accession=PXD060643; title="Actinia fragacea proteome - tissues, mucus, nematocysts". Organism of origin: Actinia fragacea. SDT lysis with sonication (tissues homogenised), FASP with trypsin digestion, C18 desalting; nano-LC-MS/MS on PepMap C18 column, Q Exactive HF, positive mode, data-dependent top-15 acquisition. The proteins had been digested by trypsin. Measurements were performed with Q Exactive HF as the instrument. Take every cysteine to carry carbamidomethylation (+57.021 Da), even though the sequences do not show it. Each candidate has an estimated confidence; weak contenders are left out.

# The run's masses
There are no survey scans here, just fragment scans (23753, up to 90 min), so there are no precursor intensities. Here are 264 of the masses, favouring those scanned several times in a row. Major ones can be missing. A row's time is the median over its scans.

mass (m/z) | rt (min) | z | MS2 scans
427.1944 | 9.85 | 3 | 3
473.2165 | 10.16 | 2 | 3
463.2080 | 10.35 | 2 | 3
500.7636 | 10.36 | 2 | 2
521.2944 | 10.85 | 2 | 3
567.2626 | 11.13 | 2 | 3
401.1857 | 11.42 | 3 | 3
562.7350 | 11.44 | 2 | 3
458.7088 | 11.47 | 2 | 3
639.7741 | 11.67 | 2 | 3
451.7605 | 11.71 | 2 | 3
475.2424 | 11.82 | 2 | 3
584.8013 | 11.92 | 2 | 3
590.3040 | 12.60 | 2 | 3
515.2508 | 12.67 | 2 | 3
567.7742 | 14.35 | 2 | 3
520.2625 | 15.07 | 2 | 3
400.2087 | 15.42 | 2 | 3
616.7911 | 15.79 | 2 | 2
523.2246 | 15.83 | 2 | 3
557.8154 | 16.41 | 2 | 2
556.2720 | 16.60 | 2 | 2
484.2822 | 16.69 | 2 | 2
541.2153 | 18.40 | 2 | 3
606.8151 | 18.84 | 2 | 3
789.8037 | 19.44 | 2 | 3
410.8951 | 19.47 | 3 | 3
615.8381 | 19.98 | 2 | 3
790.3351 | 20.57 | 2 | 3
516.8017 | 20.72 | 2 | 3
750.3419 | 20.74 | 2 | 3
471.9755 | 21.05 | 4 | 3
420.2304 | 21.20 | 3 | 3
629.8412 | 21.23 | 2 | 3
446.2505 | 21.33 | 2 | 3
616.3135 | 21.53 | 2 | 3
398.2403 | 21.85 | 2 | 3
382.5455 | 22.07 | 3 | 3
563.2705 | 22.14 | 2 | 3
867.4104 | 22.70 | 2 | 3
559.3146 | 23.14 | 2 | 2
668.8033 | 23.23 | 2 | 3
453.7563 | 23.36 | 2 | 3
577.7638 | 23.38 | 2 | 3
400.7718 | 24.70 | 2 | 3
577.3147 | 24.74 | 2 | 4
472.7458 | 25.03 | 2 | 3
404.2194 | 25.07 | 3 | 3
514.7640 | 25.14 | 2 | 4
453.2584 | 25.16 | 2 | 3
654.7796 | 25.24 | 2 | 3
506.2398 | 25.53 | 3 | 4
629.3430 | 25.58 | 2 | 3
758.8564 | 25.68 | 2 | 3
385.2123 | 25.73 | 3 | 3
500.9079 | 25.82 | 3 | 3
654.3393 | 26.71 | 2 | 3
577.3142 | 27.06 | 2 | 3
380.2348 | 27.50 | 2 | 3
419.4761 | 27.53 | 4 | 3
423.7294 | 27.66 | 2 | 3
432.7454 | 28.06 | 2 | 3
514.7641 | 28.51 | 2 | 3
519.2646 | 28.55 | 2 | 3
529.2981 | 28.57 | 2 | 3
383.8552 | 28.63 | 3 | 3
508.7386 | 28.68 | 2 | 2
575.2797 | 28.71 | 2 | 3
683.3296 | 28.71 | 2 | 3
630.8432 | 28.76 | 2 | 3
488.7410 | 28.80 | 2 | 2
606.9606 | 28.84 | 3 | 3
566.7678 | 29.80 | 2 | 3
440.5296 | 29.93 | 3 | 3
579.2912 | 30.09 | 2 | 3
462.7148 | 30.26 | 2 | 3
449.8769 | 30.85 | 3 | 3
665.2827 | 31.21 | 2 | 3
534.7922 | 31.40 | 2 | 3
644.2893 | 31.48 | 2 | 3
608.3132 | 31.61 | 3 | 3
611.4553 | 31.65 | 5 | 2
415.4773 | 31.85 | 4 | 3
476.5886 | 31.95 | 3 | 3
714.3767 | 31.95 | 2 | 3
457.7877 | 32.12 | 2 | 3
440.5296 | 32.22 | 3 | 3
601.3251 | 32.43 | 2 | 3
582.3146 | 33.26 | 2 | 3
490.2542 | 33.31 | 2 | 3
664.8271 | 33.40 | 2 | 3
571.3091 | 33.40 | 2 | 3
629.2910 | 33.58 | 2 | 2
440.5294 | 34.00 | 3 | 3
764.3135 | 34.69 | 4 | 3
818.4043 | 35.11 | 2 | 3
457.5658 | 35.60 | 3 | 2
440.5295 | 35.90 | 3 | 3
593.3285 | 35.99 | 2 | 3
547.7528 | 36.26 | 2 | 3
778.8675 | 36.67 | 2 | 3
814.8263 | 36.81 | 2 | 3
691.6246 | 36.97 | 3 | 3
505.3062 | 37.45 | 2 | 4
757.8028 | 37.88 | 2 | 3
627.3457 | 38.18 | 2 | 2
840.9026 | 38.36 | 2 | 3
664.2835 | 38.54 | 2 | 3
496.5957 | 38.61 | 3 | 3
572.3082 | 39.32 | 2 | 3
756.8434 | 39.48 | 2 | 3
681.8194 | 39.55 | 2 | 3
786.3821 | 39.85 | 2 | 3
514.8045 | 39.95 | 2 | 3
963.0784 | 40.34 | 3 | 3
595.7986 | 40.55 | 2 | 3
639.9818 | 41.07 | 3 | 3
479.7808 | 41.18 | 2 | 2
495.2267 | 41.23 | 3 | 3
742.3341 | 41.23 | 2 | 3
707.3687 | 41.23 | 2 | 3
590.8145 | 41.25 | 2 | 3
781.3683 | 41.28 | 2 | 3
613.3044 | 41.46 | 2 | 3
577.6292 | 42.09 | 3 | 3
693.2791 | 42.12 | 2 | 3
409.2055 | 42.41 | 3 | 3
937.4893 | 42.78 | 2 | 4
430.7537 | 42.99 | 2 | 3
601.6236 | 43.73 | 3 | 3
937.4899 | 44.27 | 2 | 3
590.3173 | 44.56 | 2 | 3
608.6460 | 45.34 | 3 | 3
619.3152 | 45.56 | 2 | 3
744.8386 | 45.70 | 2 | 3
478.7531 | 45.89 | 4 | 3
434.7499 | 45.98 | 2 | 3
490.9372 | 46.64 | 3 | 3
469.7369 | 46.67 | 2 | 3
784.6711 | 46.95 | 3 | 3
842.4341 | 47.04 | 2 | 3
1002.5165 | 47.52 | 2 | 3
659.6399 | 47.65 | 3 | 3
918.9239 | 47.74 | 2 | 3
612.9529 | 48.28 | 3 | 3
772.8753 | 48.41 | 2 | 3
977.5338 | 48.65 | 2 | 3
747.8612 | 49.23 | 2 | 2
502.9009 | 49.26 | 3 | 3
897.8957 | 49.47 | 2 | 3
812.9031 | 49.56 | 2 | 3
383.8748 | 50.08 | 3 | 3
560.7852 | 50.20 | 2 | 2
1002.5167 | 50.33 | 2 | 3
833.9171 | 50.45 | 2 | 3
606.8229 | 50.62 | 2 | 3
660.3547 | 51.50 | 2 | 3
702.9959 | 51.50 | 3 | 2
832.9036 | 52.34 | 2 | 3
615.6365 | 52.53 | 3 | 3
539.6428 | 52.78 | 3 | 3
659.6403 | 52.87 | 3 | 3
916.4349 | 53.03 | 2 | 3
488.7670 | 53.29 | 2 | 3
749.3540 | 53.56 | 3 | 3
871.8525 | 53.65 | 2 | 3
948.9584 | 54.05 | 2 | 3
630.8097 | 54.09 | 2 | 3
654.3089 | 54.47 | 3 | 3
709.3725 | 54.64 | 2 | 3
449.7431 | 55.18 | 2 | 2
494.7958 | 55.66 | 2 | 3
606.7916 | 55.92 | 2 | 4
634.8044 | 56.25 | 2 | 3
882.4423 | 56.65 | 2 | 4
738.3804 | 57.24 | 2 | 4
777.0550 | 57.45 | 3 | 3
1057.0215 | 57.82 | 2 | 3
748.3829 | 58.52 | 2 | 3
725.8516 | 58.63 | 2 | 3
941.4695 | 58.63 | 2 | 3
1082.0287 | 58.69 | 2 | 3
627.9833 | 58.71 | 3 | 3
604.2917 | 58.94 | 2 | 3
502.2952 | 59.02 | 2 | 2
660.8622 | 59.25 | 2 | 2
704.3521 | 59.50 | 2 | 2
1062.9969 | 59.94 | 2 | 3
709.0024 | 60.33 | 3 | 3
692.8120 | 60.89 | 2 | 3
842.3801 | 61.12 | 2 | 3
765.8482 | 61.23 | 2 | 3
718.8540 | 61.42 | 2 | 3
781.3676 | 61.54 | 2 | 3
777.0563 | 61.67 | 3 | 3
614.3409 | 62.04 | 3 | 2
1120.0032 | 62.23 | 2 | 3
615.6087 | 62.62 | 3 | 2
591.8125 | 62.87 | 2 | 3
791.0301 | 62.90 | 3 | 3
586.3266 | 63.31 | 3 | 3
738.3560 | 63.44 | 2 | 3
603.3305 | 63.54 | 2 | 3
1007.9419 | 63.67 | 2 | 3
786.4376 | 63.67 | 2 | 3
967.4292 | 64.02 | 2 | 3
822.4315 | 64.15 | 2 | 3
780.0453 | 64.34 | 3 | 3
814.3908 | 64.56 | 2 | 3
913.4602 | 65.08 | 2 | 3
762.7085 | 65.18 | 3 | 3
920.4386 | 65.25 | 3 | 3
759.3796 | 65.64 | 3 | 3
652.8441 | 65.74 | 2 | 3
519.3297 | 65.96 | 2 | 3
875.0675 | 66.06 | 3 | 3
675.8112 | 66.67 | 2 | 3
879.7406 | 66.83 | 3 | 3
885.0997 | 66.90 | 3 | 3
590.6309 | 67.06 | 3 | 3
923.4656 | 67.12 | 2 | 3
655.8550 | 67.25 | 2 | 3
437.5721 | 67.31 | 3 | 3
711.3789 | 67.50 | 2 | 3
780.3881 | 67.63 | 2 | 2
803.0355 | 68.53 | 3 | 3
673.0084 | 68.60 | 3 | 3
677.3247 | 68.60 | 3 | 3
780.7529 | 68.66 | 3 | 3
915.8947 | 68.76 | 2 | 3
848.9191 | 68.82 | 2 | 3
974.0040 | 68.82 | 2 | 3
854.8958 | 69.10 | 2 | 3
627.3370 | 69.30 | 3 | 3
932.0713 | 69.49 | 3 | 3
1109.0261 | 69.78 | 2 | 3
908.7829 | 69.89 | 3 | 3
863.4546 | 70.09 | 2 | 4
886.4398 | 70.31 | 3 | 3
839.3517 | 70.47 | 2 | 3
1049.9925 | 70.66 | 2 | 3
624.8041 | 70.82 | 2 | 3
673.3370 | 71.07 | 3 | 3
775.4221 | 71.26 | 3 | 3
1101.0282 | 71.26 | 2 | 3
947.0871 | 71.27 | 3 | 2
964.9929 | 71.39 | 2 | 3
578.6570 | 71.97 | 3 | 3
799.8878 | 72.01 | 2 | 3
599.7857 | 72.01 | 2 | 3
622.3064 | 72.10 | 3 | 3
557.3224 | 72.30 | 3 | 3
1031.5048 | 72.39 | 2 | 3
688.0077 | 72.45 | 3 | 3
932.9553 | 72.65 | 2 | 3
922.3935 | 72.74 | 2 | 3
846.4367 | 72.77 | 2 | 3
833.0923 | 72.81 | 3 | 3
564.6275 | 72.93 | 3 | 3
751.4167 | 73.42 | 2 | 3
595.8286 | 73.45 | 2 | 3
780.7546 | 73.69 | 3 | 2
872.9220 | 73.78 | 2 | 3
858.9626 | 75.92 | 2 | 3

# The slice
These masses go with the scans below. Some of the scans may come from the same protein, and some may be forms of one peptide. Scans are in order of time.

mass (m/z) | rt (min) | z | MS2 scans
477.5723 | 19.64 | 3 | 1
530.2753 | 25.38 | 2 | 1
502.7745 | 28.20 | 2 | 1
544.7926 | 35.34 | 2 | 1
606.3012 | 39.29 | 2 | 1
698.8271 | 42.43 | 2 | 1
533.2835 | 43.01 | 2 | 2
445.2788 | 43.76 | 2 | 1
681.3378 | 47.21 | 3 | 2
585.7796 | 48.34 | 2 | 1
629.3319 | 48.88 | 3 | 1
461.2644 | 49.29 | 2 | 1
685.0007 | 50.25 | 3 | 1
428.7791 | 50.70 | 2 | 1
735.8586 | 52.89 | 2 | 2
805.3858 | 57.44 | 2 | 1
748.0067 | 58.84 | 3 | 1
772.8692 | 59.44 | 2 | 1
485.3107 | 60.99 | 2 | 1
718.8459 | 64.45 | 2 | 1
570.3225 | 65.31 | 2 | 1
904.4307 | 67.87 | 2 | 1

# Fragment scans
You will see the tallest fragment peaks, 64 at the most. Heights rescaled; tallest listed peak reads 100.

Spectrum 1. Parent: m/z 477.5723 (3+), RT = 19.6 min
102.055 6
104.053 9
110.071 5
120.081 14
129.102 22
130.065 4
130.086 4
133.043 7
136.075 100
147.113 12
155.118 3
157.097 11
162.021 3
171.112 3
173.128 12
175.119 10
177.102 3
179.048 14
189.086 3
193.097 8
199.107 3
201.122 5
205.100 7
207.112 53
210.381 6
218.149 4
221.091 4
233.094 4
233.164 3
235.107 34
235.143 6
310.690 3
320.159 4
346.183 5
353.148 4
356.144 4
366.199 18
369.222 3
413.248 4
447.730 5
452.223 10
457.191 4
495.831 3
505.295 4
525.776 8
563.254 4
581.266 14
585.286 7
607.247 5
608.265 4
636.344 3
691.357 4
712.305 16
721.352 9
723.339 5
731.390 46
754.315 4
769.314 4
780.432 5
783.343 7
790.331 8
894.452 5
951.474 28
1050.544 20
Proposed peptides: no confident match

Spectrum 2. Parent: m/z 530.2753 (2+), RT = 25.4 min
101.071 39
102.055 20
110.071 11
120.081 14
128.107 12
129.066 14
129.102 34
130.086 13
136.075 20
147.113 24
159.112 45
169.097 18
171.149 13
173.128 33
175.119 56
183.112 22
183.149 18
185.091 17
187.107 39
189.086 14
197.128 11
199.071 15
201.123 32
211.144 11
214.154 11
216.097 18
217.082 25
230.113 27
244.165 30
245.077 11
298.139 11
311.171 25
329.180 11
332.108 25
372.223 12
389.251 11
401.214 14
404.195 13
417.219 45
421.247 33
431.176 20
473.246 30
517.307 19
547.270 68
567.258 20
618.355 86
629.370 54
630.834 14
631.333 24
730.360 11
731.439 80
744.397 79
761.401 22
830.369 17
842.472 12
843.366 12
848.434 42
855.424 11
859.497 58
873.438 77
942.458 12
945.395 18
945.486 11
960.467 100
Proposed peptides:
* VSEDVLNQR (99%)
From: Ankyrin repeat domain-containing protein 13D-like (LOC116297790, A0A6P8IB23, Actinia tenebrosa)
Peak labels:
* 960.467 = y8
* 744.397 = y6
* 873.438 = y7
* 175.119 = y1
* 629.370 = y5
* 159.112 = a2
* 417.219 = y3
* 187.107 = b2
* 101.071 = imm(Q)
* 332.108 = int. SED
* 431.176 = b4
* 102.055 = imm(E)
* 169.097 = b2-H2O
* 942.458 = y8-H2O
* 298.139 = b3-H2O
* 855.424 = y7-H2O
Likely co-fragmented peptide: VTQITQTIR, charge 2, m/z 530.31; its peaks: b2 201.123, b3 329.180, y3 389.251, y4 517.307, y5 618.355, y6 731.439, y7 859.497

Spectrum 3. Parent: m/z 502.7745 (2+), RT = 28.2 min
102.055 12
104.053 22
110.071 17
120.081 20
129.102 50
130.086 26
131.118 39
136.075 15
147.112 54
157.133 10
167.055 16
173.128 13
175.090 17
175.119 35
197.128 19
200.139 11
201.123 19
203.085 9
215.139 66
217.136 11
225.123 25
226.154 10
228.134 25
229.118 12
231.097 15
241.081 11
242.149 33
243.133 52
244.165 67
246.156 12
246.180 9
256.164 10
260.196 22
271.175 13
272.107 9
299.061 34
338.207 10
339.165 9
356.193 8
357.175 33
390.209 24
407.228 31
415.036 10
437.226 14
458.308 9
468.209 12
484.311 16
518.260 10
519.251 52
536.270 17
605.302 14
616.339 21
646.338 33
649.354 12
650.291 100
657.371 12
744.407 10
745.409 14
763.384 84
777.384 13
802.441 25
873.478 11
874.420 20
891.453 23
Proposed peptides:
* IQNIEYPK (99%)
From: procollagen-lysine 5-dioxygenase (LOC116302656, A0A6P8IM08, Actinia tenebrosa)
Peak labels:
* 244.165 = y2
* 147.112 = y1
* 129.102 = y1-H2O
* 357.175 = int. NIE
* 242.149 = b2
* 407.228 = y3
* 130.086 = y1-NH3
* 225.123 = b2-NH3
* 891.453 = y7
* 874.420 = y7-NH3
* 536.270 = y4
* 136.075 = imm(Y)
* 437.226 = y7-H2O 2+
* 102.055 = imm(E)
* 649.354 = y5
* 226.154 = y2-H2O
* 518.260 = y4-H2O
* 339.165 = b3-NH3
* 356.193 = b3

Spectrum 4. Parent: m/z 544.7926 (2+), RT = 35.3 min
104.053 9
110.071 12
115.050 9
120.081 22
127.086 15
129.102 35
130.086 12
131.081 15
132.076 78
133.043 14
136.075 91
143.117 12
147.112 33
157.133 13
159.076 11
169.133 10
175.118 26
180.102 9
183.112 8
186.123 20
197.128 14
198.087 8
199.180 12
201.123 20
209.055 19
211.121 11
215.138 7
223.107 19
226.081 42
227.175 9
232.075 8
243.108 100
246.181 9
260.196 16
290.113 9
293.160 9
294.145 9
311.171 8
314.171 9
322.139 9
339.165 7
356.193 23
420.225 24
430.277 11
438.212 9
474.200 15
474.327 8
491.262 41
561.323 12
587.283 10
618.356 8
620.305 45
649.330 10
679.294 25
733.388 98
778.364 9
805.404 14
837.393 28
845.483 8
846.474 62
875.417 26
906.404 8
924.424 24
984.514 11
Proposed peptides:
* NQILEACIK (99%)
From: procollagen-lysine 5-dioxygenase (LOC116302656, A0A6P8IM08, Actinia tenebrosa)
Peak labels:
* 243.108 = b2
* 733.388 = y6
* 846.474 = y7
* 620.305 = y5
* 226.081 = b2-NH3
* 491.262 = y4
* 129.102 = y1-H2O
* 147.112 = y1
* 420.225 = y3
* 356.193 = b3
* 260.196 = y2
* 474.200 = int. LEAC
* 133.043 = imm(C(cam))
* 130.086 = y1-NH3
* 314.171 = int. LEA
* 339.165 = b3-NH3

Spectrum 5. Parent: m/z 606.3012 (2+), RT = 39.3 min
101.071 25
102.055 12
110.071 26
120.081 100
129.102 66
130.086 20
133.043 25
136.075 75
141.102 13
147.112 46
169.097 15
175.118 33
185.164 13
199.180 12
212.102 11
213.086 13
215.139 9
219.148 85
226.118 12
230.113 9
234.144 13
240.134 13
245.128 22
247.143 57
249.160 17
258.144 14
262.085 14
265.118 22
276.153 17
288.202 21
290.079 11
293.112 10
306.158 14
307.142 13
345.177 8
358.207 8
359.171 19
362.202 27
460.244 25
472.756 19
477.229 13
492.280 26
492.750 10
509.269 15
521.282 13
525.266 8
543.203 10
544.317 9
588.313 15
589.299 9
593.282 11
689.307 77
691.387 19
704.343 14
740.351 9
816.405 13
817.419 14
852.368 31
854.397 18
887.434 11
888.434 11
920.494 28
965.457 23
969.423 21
Proposed peptides:
* FVIYPDNSEK (99%)
From: UPF0160 protein MYG1, mitochondrial-like (LOC116308081, A0A6P8J2W5, Actinia tenebrosa)
Peak labels:
* 120.081 = imm(F)
* 219.148 = a2
* 689.307 = y6
* 136.075 = imm(Y)
* 129.102 = y1-H2O
* 247.143 = b2
* 147.112 = y1
* 852.368 = y7
* 965.457 = y8
* 130.086 = y1-NH3
* 276.153 = y2
* 258.144 = y2-H2O
* 213.086 = int. PD
* 477.229 = y4
* 102.055 = imm(E)
* 543.203 = int. PDNSE
* 345.177 = y3-H2O

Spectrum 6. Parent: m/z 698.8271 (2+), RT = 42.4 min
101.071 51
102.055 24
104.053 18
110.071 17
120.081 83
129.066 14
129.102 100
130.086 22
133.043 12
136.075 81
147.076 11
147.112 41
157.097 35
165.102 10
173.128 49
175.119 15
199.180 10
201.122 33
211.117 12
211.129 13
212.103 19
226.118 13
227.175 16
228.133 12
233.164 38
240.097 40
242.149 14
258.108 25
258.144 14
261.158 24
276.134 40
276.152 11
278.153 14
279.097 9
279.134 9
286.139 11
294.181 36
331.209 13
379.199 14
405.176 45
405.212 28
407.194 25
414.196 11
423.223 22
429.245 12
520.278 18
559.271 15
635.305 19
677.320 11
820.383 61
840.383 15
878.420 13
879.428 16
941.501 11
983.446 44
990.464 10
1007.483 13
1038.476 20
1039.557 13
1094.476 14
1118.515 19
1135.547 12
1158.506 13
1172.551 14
Proposed peptides:
* GVEQYGQDIMEK (99%)
From: Syntaxin-8-like isoform X1 (LOC116307454, A0A6P8J6R0, Actinia tenebrosa)
Peak labels:
* 129.102 = a2
* 136.075 = imm(Y)
* 820.383 = y7
* 101.071 = imm(Q)
* 983.446 = y8
* 147.112 = y1
* 157.097 = b2
* 407.194 = y3
* 102.055 = imm(E)
* 130.086 = y1-NH3
* 635.305 = y5
* 520.278 = y4
* 104.053 = imm(M)
* 1094.476 = y9-NH3
* 258.144 = a3
* 286.139 = b3
* 414.196 = b4
* 276.152 = y2

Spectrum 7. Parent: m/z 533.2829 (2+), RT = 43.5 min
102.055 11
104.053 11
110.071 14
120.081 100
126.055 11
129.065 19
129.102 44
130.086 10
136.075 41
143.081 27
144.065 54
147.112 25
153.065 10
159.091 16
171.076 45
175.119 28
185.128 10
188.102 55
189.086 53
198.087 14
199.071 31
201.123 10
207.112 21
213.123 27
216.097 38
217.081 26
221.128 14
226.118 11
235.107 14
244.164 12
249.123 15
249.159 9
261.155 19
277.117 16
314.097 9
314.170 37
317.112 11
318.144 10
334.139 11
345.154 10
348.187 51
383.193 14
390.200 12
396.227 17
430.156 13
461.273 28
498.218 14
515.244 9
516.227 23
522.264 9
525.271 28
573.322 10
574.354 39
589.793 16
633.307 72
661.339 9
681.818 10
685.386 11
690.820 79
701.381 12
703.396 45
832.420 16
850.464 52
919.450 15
Proposed peptides:
* NTFELLSNK (99%)
From: Ubiquitin carboxyl-terminal hydrolase (LOC116307620, A0A6P8J7D9, Actinia tenebrosa)
Peak labels:
* 120.081 = imm(F)
* 188.102 = a2
* 850.464 = y7
* 348.187 = y3
* 703.396 = y6
* 129.102 = y1-H2O
* 574.354 = y5
* 216.097 = b2
* 199.071 = b2-NH3
* 461.273 = y4
* 147.112 = y1
* 261.155 = y2
* 919.450 = b8
* 198.087 = b2-H2O
* 390.200 = int. FEL
* 685.386 = y6-H2O
* 102.055 = imm(E)
* 345.154 = b3-H2O
* 130.086 = y1-NH3

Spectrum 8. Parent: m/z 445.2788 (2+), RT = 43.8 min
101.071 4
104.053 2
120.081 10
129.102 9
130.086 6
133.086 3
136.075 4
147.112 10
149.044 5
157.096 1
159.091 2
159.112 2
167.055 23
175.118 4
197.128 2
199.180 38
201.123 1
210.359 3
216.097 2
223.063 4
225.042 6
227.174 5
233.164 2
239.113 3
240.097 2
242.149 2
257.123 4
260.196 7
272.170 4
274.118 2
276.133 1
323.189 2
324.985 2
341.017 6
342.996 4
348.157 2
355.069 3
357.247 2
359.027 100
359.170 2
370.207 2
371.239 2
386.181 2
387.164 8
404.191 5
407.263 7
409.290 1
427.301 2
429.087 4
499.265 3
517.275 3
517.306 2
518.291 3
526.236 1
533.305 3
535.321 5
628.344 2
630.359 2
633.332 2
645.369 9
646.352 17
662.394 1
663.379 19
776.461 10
Proposed peptides:
* LIQQFLK (99%)
From: WD40 repeat-containing protein SMU1 (LOC116307026, A0A6P8J0N8, Actinia tenebrosa)
Peak labels:
* 199.180 = a2
* 663.379 = y5
* 646.352 = y5-NH3
* 147.112 = y1
* 776.461 = y6
* 120.081 = imm(F)
* 129.102 = y1-H2O
* 407.263 = y3
* 260.196 = y2
* 130.086 = y1-NH3
* 535.321 = y4
* 404.191 = int. QQF
* 227.174 = b2
* 101.071 = imm(Q)
* 518.291 = y4-NH3
* 517.275 = int. IQQF
* 630.359 = b5
* 370.207 = int. IQQ

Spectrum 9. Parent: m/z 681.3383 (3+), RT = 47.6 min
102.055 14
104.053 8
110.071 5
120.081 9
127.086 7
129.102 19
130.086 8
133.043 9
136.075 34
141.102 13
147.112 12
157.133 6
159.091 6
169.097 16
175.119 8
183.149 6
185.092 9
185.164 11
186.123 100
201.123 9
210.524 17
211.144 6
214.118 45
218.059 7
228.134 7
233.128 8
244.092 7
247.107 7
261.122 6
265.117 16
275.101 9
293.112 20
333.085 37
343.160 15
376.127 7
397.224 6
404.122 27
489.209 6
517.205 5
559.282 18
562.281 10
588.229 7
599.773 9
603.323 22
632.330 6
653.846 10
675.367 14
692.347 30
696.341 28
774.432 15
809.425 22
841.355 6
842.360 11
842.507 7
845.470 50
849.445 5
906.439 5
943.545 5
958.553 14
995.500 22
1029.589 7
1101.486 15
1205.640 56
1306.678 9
Proposed peptides:
* NVEYETTPLWIHGNGPSK (99%)
From: procollagen-lysine 5-dioxygenase (LOC116302656, A0A6P8IM08, Actinia tenebrosa)
Peak labels:
* 186.123 = a2
* 1205.640 = y11
* 214.118 = b2
* 136.075 = imm(Y)
* 696.341 = y7
* 995.500 = y9
* 603.323 = y11 2+
* 809.425 = y8
* 293.112 = int. EY
* 129.102 = y1-H2O
* 559.282 = y6
* 265.117 = int. EY-CO
* 343.160 = b3
* 102.055 = imm(E)
* 147.112 = y1
* 653.846 = y12 2+
* 185.092 = int. PS
* 1306.678 = y12
* 275.101 = int. EY-H2O
* 130.086 = y1-NH3
* 397.224 = int. PLW
* 211.144 = int. PL
* 159.091 = imm(W)
* 183.149 = int. PL-CO
* 906.439 = y16-NH3 2+
* 110.071 = imm(H)

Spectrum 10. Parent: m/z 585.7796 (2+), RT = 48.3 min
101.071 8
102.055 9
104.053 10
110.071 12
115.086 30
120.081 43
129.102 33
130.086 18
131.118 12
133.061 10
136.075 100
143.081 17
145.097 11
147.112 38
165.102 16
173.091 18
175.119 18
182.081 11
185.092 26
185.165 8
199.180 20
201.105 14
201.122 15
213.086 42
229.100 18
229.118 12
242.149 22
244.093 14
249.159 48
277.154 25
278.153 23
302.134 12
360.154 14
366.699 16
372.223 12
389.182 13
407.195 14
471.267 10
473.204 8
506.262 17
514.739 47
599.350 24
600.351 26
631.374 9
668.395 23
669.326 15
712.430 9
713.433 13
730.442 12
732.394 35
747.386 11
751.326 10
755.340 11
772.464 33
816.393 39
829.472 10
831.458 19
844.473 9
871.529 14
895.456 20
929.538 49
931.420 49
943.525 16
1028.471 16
Proposed peptides:
* AAPDFYVEMK (99%)
From: Ankyrin repeat domain-containing protein 13D-like (LOC116297790, A0A6P8IB23, Actinia tenebrosa)
Peak labels:
* 136.075 = imm(Y)
* 931.420 = y7
* 514.739 = y8 2+
* 120.081 = imm(F)
* 816.393 = y6
* 147.112 = y1
* 129.102 = y1-H2O
* 115.086 = a2
* 278.153 = y2
* 130.086 = y1-NH3
* 143.081 = b2
* 506.262 = y4
* 1028.471 = y8
* 669.326 = y5
* 360.154 = int. PDF
* 407.195 = y3
* 389.182 = y3-H2O
* 104.053 = imm(M)
* 751.326 = int. PDFYVE
* 102.055 = imm(E)

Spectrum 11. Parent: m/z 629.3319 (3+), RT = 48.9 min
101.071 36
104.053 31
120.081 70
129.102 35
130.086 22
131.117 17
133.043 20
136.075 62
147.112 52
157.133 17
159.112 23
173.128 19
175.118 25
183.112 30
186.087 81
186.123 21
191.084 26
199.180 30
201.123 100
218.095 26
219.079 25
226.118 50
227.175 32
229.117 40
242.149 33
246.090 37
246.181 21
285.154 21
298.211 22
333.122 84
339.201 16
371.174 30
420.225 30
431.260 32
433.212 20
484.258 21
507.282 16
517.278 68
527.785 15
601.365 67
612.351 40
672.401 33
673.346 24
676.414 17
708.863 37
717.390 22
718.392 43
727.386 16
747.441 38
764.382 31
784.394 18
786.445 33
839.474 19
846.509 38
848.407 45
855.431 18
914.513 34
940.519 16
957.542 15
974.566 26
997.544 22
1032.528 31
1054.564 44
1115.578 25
Proposed peptides:
* EVLQAGSFGGTYYRPIK (99%)
From: Uncharacterized protein LOC116304540 (LOC116304540, A0A6P8ISI2, Actinia tenebrosa)
Peak labels:
* 201.123 = a2
* 120.081 = imm(F)
* 136.075 = imm(Y)
* 147.112 = y1
* 1054.564 = y9
* 229.117 = b2
* 708.863 = y13 2+
* 101.071 = imm(Q)
* 129.102 = y1-H2O
* 764.382 = y14-NH3 2+
* 673.346 = y12 2+
* 997.544 = y8
* 130.086 = y1-NH3
* 839.474 = y6
* 676.414 = y5
* 940.519 = y7
* 527.785 = y9 2+

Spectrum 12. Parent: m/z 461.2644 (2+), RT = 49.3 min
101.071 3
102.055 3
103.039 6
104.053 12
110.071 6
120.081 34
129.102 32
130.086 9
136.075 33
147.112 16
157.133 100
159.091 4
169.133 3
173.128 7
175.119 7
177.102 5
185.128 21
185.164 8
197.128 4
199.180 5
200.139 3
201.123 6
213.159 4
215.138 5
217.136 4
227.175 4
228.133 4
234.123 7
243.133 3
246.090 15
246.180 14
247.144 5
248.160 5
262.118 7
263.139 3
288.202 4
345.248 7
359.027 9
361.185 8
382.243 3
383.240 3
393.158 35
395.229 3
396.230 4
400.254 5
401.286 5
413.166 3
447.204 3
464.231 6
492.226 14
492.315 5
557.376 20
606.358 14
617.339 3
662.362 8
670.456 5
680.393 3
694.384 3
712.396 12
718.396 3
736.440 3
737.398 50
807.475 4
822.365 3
Proposed peptides:
* AIMNFVVK (99%)
From: procollagen-lysine 5-dioxygenase (LOC116302656, A0A6P8IM08, Actinia tenebrosa)
Peak labels:
* 157.133 = a2
* 737.398 = y6
* 393.158 = int. MNF
* 120.081 = imm(F)
* 129.102 = y1-H2O
* 185.128 = b2
* 147.112 = y1
* 246.090 = int. MN
* 246.180 = y2
* 492.226 = int. MNFV
* 606.358 = y5
* 104.053 = imm(M)
* 130.086 = y1-NH3
* 361.185 = int. NFV
* 234.123 = int. NF-CO
* 262.118 = int. NF
* 345.248 = y3
* 492.315 = y4
* 247.144 = int. FV

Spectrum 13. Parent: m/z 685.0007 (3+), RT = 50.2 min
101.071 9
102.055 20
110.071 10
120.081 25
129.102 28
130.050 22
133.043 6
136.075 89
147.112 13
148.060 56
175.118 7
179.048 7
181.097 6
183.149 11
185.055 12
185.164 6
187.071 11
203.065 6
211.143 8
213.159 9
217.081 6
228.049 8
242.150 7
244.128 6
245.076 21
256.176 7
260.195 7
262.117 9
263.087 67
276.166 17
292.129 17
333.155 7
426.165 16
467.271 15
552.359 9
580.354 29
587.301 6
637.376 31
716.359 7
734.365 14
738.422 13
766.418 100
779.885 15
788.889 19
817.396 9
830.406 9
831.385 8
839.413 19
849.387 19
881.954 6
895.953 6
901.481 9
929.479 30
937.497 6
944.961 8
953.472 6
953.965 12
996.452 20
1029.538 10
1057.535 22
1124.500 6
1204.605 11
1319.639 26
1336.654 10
Proposed peptides:
* RVGPGLGEYQFDKETLDE (99%)
From: Ferritin (LOC116295310, A0A6P8I236, Actinia tenebrosa)
Peak labels:
* 766.418 = b8
* 136.075 = imm(Y)
* 263.087 = y2
* 148.060 = y1
* 637.376 = b7
* 929.479 = b9
* 580.354 = b6
* 1319.639 = b12
* 120.081 = b2-NH3 2+
* 130.050 = y1-H2O
* 1057.535 = b10
* 245.076 = y2-H2O
* 102.055 = imm(E)
* 996.452 = y8
* 849.387 = y7
* 839.413 = b15 2+
* 788.889 = b14 2+
* 292.129 = int. YQ
* 467.271 = b5
* 779.885 = b14-H2O 2+
* 738.422 = a8
* 953.965 = b17 2+ isotope
* 1204.605 = b11
* 187.071 = int. GE
* 1029.538 = a10
* 830.406 = b15-H2O 2+
* 101.071 = imm(Q)
* 901.481 = a9
* 552.359 = a6
* 944.961 = b17-NH3 2+
* 256.176 = b2
* 1124.500 = y9
* 895.953 = b16 2+
* 953.472 = b17 2+
* 244.128 = int. DK

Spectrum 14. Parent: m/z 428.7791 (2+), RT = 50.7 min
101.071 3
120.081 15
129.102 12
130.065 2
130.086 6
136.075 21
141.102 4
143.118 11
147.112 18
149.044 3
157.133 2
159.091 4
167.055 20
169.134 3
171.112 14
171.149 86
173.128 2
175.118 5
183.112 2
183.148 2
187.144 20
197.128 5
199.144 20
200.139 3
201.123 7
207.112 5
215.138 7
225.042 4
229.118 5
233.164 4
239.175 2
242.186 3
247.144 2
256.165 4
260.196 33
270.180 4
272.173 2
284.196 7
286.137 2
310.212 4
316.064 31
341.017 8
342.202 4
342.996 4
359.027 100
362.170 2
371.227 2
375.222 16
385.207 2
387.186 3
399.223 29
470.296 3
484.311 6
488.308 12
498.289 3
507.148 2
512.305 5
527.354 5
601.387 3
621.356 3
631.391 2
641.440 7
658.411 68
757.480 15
Proposed peptides:
* VVGILDIK (99%)
From: Uncharacterized protein LOC116298394 isoform X1 (LOC116298394, A0A6P8ICG9, Actinia tenebrosa)
Peak labels:
* 171.149 = a2
* 658.411 = y6
* 260.196 = y2
* 399.223 = int. GILD
* 199.144 = b2
* 147.112 = y1
* 375.222 = y3
* 757.480 = y7
* 171.112 = int. GI
* 488.308 = y4
* 129.102 = y1-H2O
* 143.118 = int. GI-CO
* 284.196 = int. GIL
* 201.123 = int. LD-CO
* 130.086 = y1-NH3
* 229.118 = int. LD
* 256.165 = b3
* 342.202 = int. ILD
* 270.180 = int. VGI
* 242.186 = y2-H2O
* 601.387 = y5
* 470.296 = y4-H2O

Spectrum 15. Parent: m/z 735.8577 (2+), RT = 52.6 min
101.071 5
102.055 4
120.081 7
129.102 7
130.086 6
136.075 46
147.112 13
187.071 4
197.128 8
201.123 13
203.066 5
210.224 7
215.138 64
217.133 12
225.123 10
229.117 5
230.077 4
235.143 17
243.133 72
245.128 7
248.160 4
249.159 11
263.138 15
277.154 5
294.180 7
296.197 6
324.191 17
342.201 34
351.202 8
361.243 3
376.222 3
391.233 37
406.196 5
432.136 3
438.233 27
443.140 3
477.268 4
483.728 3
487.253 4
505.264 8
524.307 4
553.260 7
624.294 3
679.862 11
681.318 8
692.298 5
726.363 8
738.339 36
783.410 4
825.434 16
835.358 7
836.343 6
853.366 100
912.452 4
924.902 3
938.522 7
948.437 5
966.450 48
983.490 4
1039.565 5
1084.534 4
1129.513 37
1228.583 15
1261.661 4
Proposed peptides:
* SDNDTIVSDYLTK (90%)
From: unspecific monooxygenase (LOC116296132, A0A6P8I5B5, Actinia tenebrosa)
Peak labels:
* 136.075 = imm(Y)
* 825.434 = y7
* 147.112 = y1
* 726.363 = y6
* 129.102 = y1-H2O
* 938.522 = y8
* 130.086 = y1-NH3
* 203.066 = b2
* 1039.565 = y9
* 248.160 = y2
* 524.307 = y4
* 361.243 = y3
* 432.136 = b4

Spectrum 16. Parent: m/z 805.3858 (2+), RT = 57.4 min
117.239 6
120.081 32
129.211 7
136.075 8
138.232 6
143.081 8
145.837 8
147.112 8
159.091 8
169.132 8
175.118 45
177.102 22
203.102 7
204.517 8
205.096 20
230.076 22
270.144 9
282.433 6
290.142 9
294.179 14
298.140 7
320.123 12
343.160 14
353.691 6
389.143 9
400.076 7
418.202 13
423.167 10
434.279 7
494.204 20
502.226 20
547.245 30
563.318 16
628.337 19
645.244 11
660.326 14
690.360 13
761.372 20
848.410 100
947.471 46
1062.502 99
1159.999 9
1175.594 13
Proposed peptides: unassigned

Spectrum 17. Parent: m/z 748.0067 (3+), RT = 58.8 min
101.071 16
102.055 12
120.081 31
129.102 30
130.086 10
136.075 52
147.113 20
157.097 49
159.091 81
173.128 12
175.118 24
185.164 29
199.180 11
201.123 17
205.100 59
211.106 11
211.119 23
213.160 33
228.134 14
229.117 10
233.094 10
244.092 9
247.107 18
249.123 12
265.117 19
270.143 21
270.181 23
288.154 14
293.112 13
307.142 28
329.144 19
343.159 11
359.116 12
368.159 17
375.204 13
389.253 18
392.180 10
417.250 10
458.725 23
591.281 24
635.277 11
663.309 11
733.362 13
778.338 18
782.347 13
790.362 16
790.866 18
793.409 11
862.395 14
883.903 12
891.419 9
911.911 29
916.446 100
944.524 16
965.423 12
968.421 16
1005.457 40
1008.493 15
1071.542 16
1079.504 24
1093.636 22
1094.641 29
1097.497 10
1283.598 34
Proposed peptides:
* TMWGWGGDKTETIDNLECK as its M+1 isotope (90%)
From: Ankyrin repeat domain-containing protein 13D-like (LOC116297790, A0A6P8IB23, Actinia tenebrosa)
Peak labels:
* 159.091 = imm(W)
* 205.100 = a2
* 129.102 = y1-H2O
* 911.911 = y16 2+
* 307.142 = y2
* 147.113 = y1
* 778.338 = y6
* 790.866 = y14 2+ isotope
* 790.362 = y14 2+
* 102.055 = imm(E)
* 343.159 = int. IDN
* 663.309 = y5
* 233.094 = b2
* 130.086 = y1-NH3
* 891.419 = y7

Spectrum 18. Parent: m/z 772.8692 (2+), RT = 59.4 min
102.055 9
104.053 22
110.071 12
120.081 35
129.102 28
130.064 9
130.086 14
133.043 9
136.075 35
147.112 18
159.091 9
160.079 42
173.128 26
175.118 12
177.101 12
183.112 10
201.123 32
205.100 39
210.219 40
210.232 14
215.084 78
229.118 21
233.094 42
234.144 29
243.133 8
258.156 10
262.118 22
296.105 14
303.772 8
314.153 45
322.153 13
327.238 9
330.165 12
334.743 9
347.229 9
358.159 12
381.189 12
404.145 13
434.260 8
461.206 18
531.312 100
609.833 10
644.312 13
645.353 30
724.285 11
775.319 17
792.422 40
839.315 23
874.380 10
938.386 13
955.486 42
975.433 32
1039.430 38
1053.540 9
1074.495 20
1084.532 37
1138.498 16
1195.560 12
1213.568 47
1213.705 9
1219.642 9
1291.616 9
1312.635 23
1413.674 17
Proposed peptides:
* MTVEEYFNPSLSK (99%)
From: Ankyrin repeat domain-containing protein 13D-like (LOC116297790, A0A6P8IB23, Actinia tenebrosa)
Peak labels:
* 531.312 = y5
* 215.084 = b2-H2O
* 1213.568 = y10
* 314.153 = b3-H2O
* 955.486 = y8
* 233.094 = b2
* 792.422 = y7
* 205.100 = a2
* 1084.532 = y9
* 120.081 = imm(F)
* 136.075 = imm(Y)
* 201.123 = int. TV
* 645.353 = y6
* 234.144 = y2
* 129.102 = y1-H2O
* 173.128 = int. TV-CO
* 1312.635 = y11
* 104.053 = imm(M)
* 229.118 = int. VE
* 147.112 = y1
* 461.206 = b4
* 1413.674 = y12
* 130.086 = y1-NH3
* 330.165 = int. TVE
* 358.159 = int. VEE
* 1195.560 = y10-H2O
* 183.112 = int. TV-H2O
* 347.229 = y3
* 102.055 = imm(E)
* 434.260 = y4
Likely co-fragmented peptide: GFGFVTVDSAEDM(ox)R, charge 2, m/z 773.85; its peaks: y1 175.118, b3 262.118, y2 322.153, y7 839.315, y8 938.386, y9 1039.430, y10 1138.498

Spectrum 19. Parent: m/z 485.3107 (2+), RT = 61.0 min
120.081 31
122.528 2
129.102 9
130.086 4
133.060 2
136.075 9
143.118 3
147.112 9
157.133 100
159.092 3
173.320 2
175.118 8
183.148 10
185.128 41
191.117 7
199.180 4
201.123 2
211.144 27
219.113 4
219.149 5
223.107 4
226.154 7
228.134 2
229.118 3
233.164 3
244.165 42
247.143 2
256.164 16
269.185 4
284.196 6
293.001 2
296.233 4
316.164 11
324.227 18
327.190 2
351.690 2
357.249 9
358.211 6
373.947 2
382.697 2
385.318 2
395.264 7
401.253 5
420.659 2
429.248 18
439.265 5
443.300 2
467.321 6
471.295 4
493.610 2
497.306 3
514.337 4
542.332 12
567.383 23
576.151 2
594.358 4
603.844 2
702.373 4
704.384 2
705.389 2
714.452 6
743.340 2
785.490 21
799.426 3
Proposed peptides:
* AIAFPIIPK (99%)
From: CD109 antigen (LOC116299474, A0A6P8I7L3, Actinia tenebrosa)
Peak labels:
* 157.133 = a2
* 244.165 = y2
* 185.128 = b2
* 120.081 = imm(F)
* 211.144 = int. PI
* 567.383 = y5
* 785.490 = y7
* 324.227 = int. PII
* 429.248 = int. IAFP
* 256.164 = b3
* 316.164 = int. AFP
* 183.148 = int. PI-CO
* 147.112 = y1
* 129.102 = y1-H2O
* 357.249 = y3
* 226.154 = y2-H2O
* 191.117 = int. AF-CO
* 714.452 = y6
* 284.196 = y5 2+
* 358.211 = int. FPI
* 471.295 = int. FPII
* 219.113 = int. AF
* 130.086 = y1-NH3

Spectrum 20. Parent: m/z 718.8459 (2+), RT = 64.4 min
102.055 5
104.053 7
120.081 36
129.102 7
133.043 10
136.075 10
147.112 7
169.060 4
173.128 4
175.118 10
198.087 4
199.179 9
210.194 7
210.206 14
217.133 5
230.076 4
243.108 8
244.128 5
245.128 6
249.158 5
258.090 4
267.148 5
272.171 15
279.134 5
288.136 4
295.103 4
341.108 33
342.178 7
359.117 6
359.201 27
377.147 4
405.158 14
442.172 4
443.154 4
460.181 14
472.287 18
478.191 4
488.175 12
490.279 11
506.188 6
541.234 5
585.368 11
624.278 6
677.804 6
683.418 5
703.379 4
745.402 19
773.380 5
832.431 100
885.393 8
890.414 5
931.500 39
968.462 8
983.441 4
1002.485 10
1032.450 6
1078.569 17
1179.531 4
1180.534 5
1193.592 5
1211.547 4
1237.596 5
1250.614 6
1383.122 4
Proposed peptides:
* EGGDFVSCILSPR (99%)
From: WD40 repeat-containing protein SMU1 (LOC116307026, A0A6P8J0N8, Actinia tenebrosa)
Peak labels:
* 832.431 = y7
* 931.500 = y8
* 120.081 = imm(F)
* 341.108 = b4-H2O
* 359.201 = y3
* 745.402 = y6
* 472.287 = y4
* 1078.569 = y9
* 272.171 = y2
* 488.175 = b5-H2O
* 585.368 = y5
* 133.043 = imm(C(cam))
* 175.118 = y1
* 342.178 = y3-NH3
* 506.188 = b5
* 1250.614 = y11
* 359.117 = b4
* 1193.592 = y10
* 102.055 = a1
* 230.076 = int. GGD
* 478.191 = a5
* 169.060 = b2-H2O
* 377.147 = int. GGDF

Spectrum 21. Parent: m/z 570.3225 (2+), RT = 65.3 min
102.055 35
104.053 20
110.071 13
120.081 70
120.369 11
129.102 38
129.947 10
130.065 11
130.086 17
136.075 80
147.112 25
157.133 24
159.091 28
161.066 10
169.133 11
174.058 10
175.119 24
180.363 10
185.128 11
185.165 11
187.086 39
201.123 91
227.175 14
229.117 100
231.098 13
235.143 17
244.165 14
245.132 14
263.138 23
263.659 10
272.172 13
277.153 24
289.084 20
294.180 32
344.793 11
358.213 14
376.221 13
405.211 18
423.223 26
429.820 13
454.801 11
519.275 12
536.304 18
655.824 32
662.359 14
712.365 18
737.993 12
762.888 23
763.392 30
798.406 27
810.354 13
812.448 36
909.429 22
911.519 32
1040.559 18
Proposed peptides:
* VEVYLIEFK (99%)
From: Ubiquitin carboxyl-terminal hydrolase (LOC116307620, A0A6P8J7D9, Actinia tenebrosa)
Peak labels:
* 229.117 = b2
* 201.123 = a2
* 136.075 = imm(Y)
* 120.081 = imm(F)
* 129.102 = y1-H2O
* 812.448 = y6
* 102.055 = imm(E)
* 294.180 = y2
* 911.519 = y7
* 423.223 = y3
* 147.112 = y1
* 277.153 = y2-NH3
* 263.138 = int. VY
* 1040.559 = y8
* 405.211 = y3-H2O
* 536.304 = y4
* 235.143 = int. VY-CO
* 130.086 = y1-NH3
* 227.175 = int. LI
* 376.221 = int. VYL
* 519.275 = y4-NH3

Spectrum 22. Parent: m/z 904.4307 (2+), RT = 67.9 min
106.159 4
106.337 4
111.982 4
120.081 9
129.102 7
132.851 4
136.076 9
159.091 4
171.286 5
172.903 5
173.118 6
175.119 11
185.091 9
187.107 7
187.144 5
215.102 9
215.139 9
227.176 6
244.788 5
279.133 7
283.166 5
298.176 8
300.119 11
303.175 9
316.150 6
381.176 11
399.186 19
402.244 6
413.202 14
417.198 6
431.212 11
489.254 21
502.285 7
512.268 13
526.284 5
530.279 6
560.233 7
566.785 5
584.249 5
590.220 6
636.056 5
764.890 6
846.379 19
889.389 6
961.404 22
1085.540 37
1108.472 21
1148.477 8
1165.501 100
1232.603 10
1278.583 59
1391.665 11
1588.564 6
Proposed peptides:
* VDTTLLGFDQNDWQR (99%)
From: Ankyrin repeat domain-containing protein 13D-like (LOC116297790, A0A6P8IB23, Actinia tenebrosa)
Peak labels:
* 1165.501 = y9
* 1278.583 = y10
* 961.404 = y7
* 1108.472 = y8
* 489.254 = y3
* 399.186 = b4-H2O
* 846.379 = y6
* 512.268 = b5-H2O
* 1391.665 = y11
* 431.212 = int. DTTL
* 175.119 = y1
* 120.081 = imm(F)
* 303.175 = y2
* 215.139 = int. TL
* 215.102 = b2
* 1148.477 = y9-NH3
* 502.285 = a5
* 187.107 = a2
* 530.279 = b5
* 316.150 = b3
* 227.176 = int. LL
* 417.198 = b4
* 187.144 = int. TL-CO
* 159.091 = imm(W)

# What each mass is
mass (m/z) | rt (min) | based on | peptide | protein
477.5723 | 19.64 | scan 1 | unknown | -
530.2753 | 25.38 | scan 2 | VSEDVLNQR | Ankyrin repeat domain-containing protein 13D-like (A0A6P8IB23)
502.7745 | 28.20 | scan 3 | IQNIEYPK | procollagen-lysine 5-dioxygenase (A0A6P8IM08)
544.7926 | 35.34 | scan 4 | NQILEACIK | procollagen-lysine 5-dioxygenase (A0A6P8IM08)
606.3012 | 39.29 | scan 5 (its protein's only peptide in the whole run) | FVIYPDNSEK | UPF0160 protein MYG1, mitochondrial-like (A0A6P8J2W5) (rests on one peptide)
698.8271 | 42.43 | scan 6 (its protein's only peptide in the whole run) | GVEQYGQDIMEK | Syntaxin-8-like isoform X1 (A0A6P8J6R0) (rests on one peptide)
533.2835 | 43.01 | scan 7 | NTFELLSNK | Ubiquitin carboxyl-terminal hydrolase (A0A6P8J7D9)
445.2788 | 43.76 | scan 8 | LIQQFLK | WD40 repeat-containing protein SMU1 (A0A6P8J0N8)
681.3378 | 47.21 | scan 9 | NVEYETTPLWIHGNGPSK | procollagen-lysine 5-dioxygenase (A0A6P8IM08)
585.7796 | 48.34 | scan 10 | AAPDFYVEMK | Ankyrin repeat domain-containing protein 13D-like (A0A6P8IB23)
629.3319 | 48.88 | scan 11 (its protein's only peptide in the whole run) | EVLQAGSFGGTYYRPIK | Uncharacterized protein LOC116304540 (A0A6P8ISI2) (rests on one peptide)
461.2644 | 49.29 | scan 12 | AIMNFVVK | procollagen-lysine 5-dioxygenase (A0A6P8IM08)
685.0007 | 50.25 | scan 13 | RVGPGLGEYQFDKETLDE | Ferritin (A0A6P8I236)
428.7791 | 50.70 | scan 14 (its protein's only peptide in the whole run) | VVGILDIK | Uncharacterized protein LOC116298394 isoform X1 (A0A6P8ICG9) (rests on one peptide)
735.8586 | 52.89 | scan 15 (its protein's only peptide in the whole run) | SDNDTIVSDYLTK | unspecific monooxygenase (A0A6P8I5B5) (rests on one peptide)
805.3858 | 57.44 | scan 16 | unknown | -
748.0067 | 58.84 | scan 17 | TMWGWGGDKTETIDNLECK as its M+1 isotope | Ankyrin repeat domain-containing protein 13D-like (A0A6P8IB23)
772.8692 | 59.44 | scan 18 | MTVEEYFNPSLSK | Ankyrin repeat domain-containing protein 13D-like (A0A6P8IB23)
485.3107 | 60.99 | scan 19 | AIAFPIIPK | CD109 antigen (A0A6P8I7L3)
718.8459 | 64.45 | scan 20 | EGGDFVSCILSPR | WD40 repeat-containing protein SMU1 (A0A6P8J0N8)
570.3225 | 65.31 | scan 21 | VEVYLIEFK | Ubiquitin carboxyl-terminal hydrolase (A0A6P8J7D9)
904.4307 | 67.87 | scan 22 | VDTTLLGFDQNDWQR | Ankyrin repeat domain-containing protein 13D-like (A0A6P8IB23)

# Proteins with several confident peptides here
- Scans 2, 10, 17, 18 and 22: 5 peptides of Ankyrin repeat domain-containing protein 13D-like (LOC116297790, A0A6P8IB23, Actinia tenebrosa). These scans cover residues 134-143, 173-187, 232-240, 262-280 and 353-365 of its 634 residues.
- Scans 3, 4, 9 and 12: 4 peptides of procollagen-lysine 5-dioxygenase (LOC116302656, A0A6P8IM08, Actinia tenebrosa). These scans cover residues 247-264, 325-332, 382-390 and 653-660 of its 743 residues.
- Scans 7 and 21: 2 peptides of Ubiquitin carboxyl-terminal hydrolase (LOC116307620, A0A6P8J7D9, Actinia tenebrosa). These scans cover residues 144-152 and 201-209 of its 961 residues.
- Scans 8 and 20: 2 peptides of WD40 repeat-containing protein SMU1 (LOC116307026, A0A6P8J0N8, Actinia tenebrosa). These scans cover residues 13-19 and 441-453 of its 513 residues.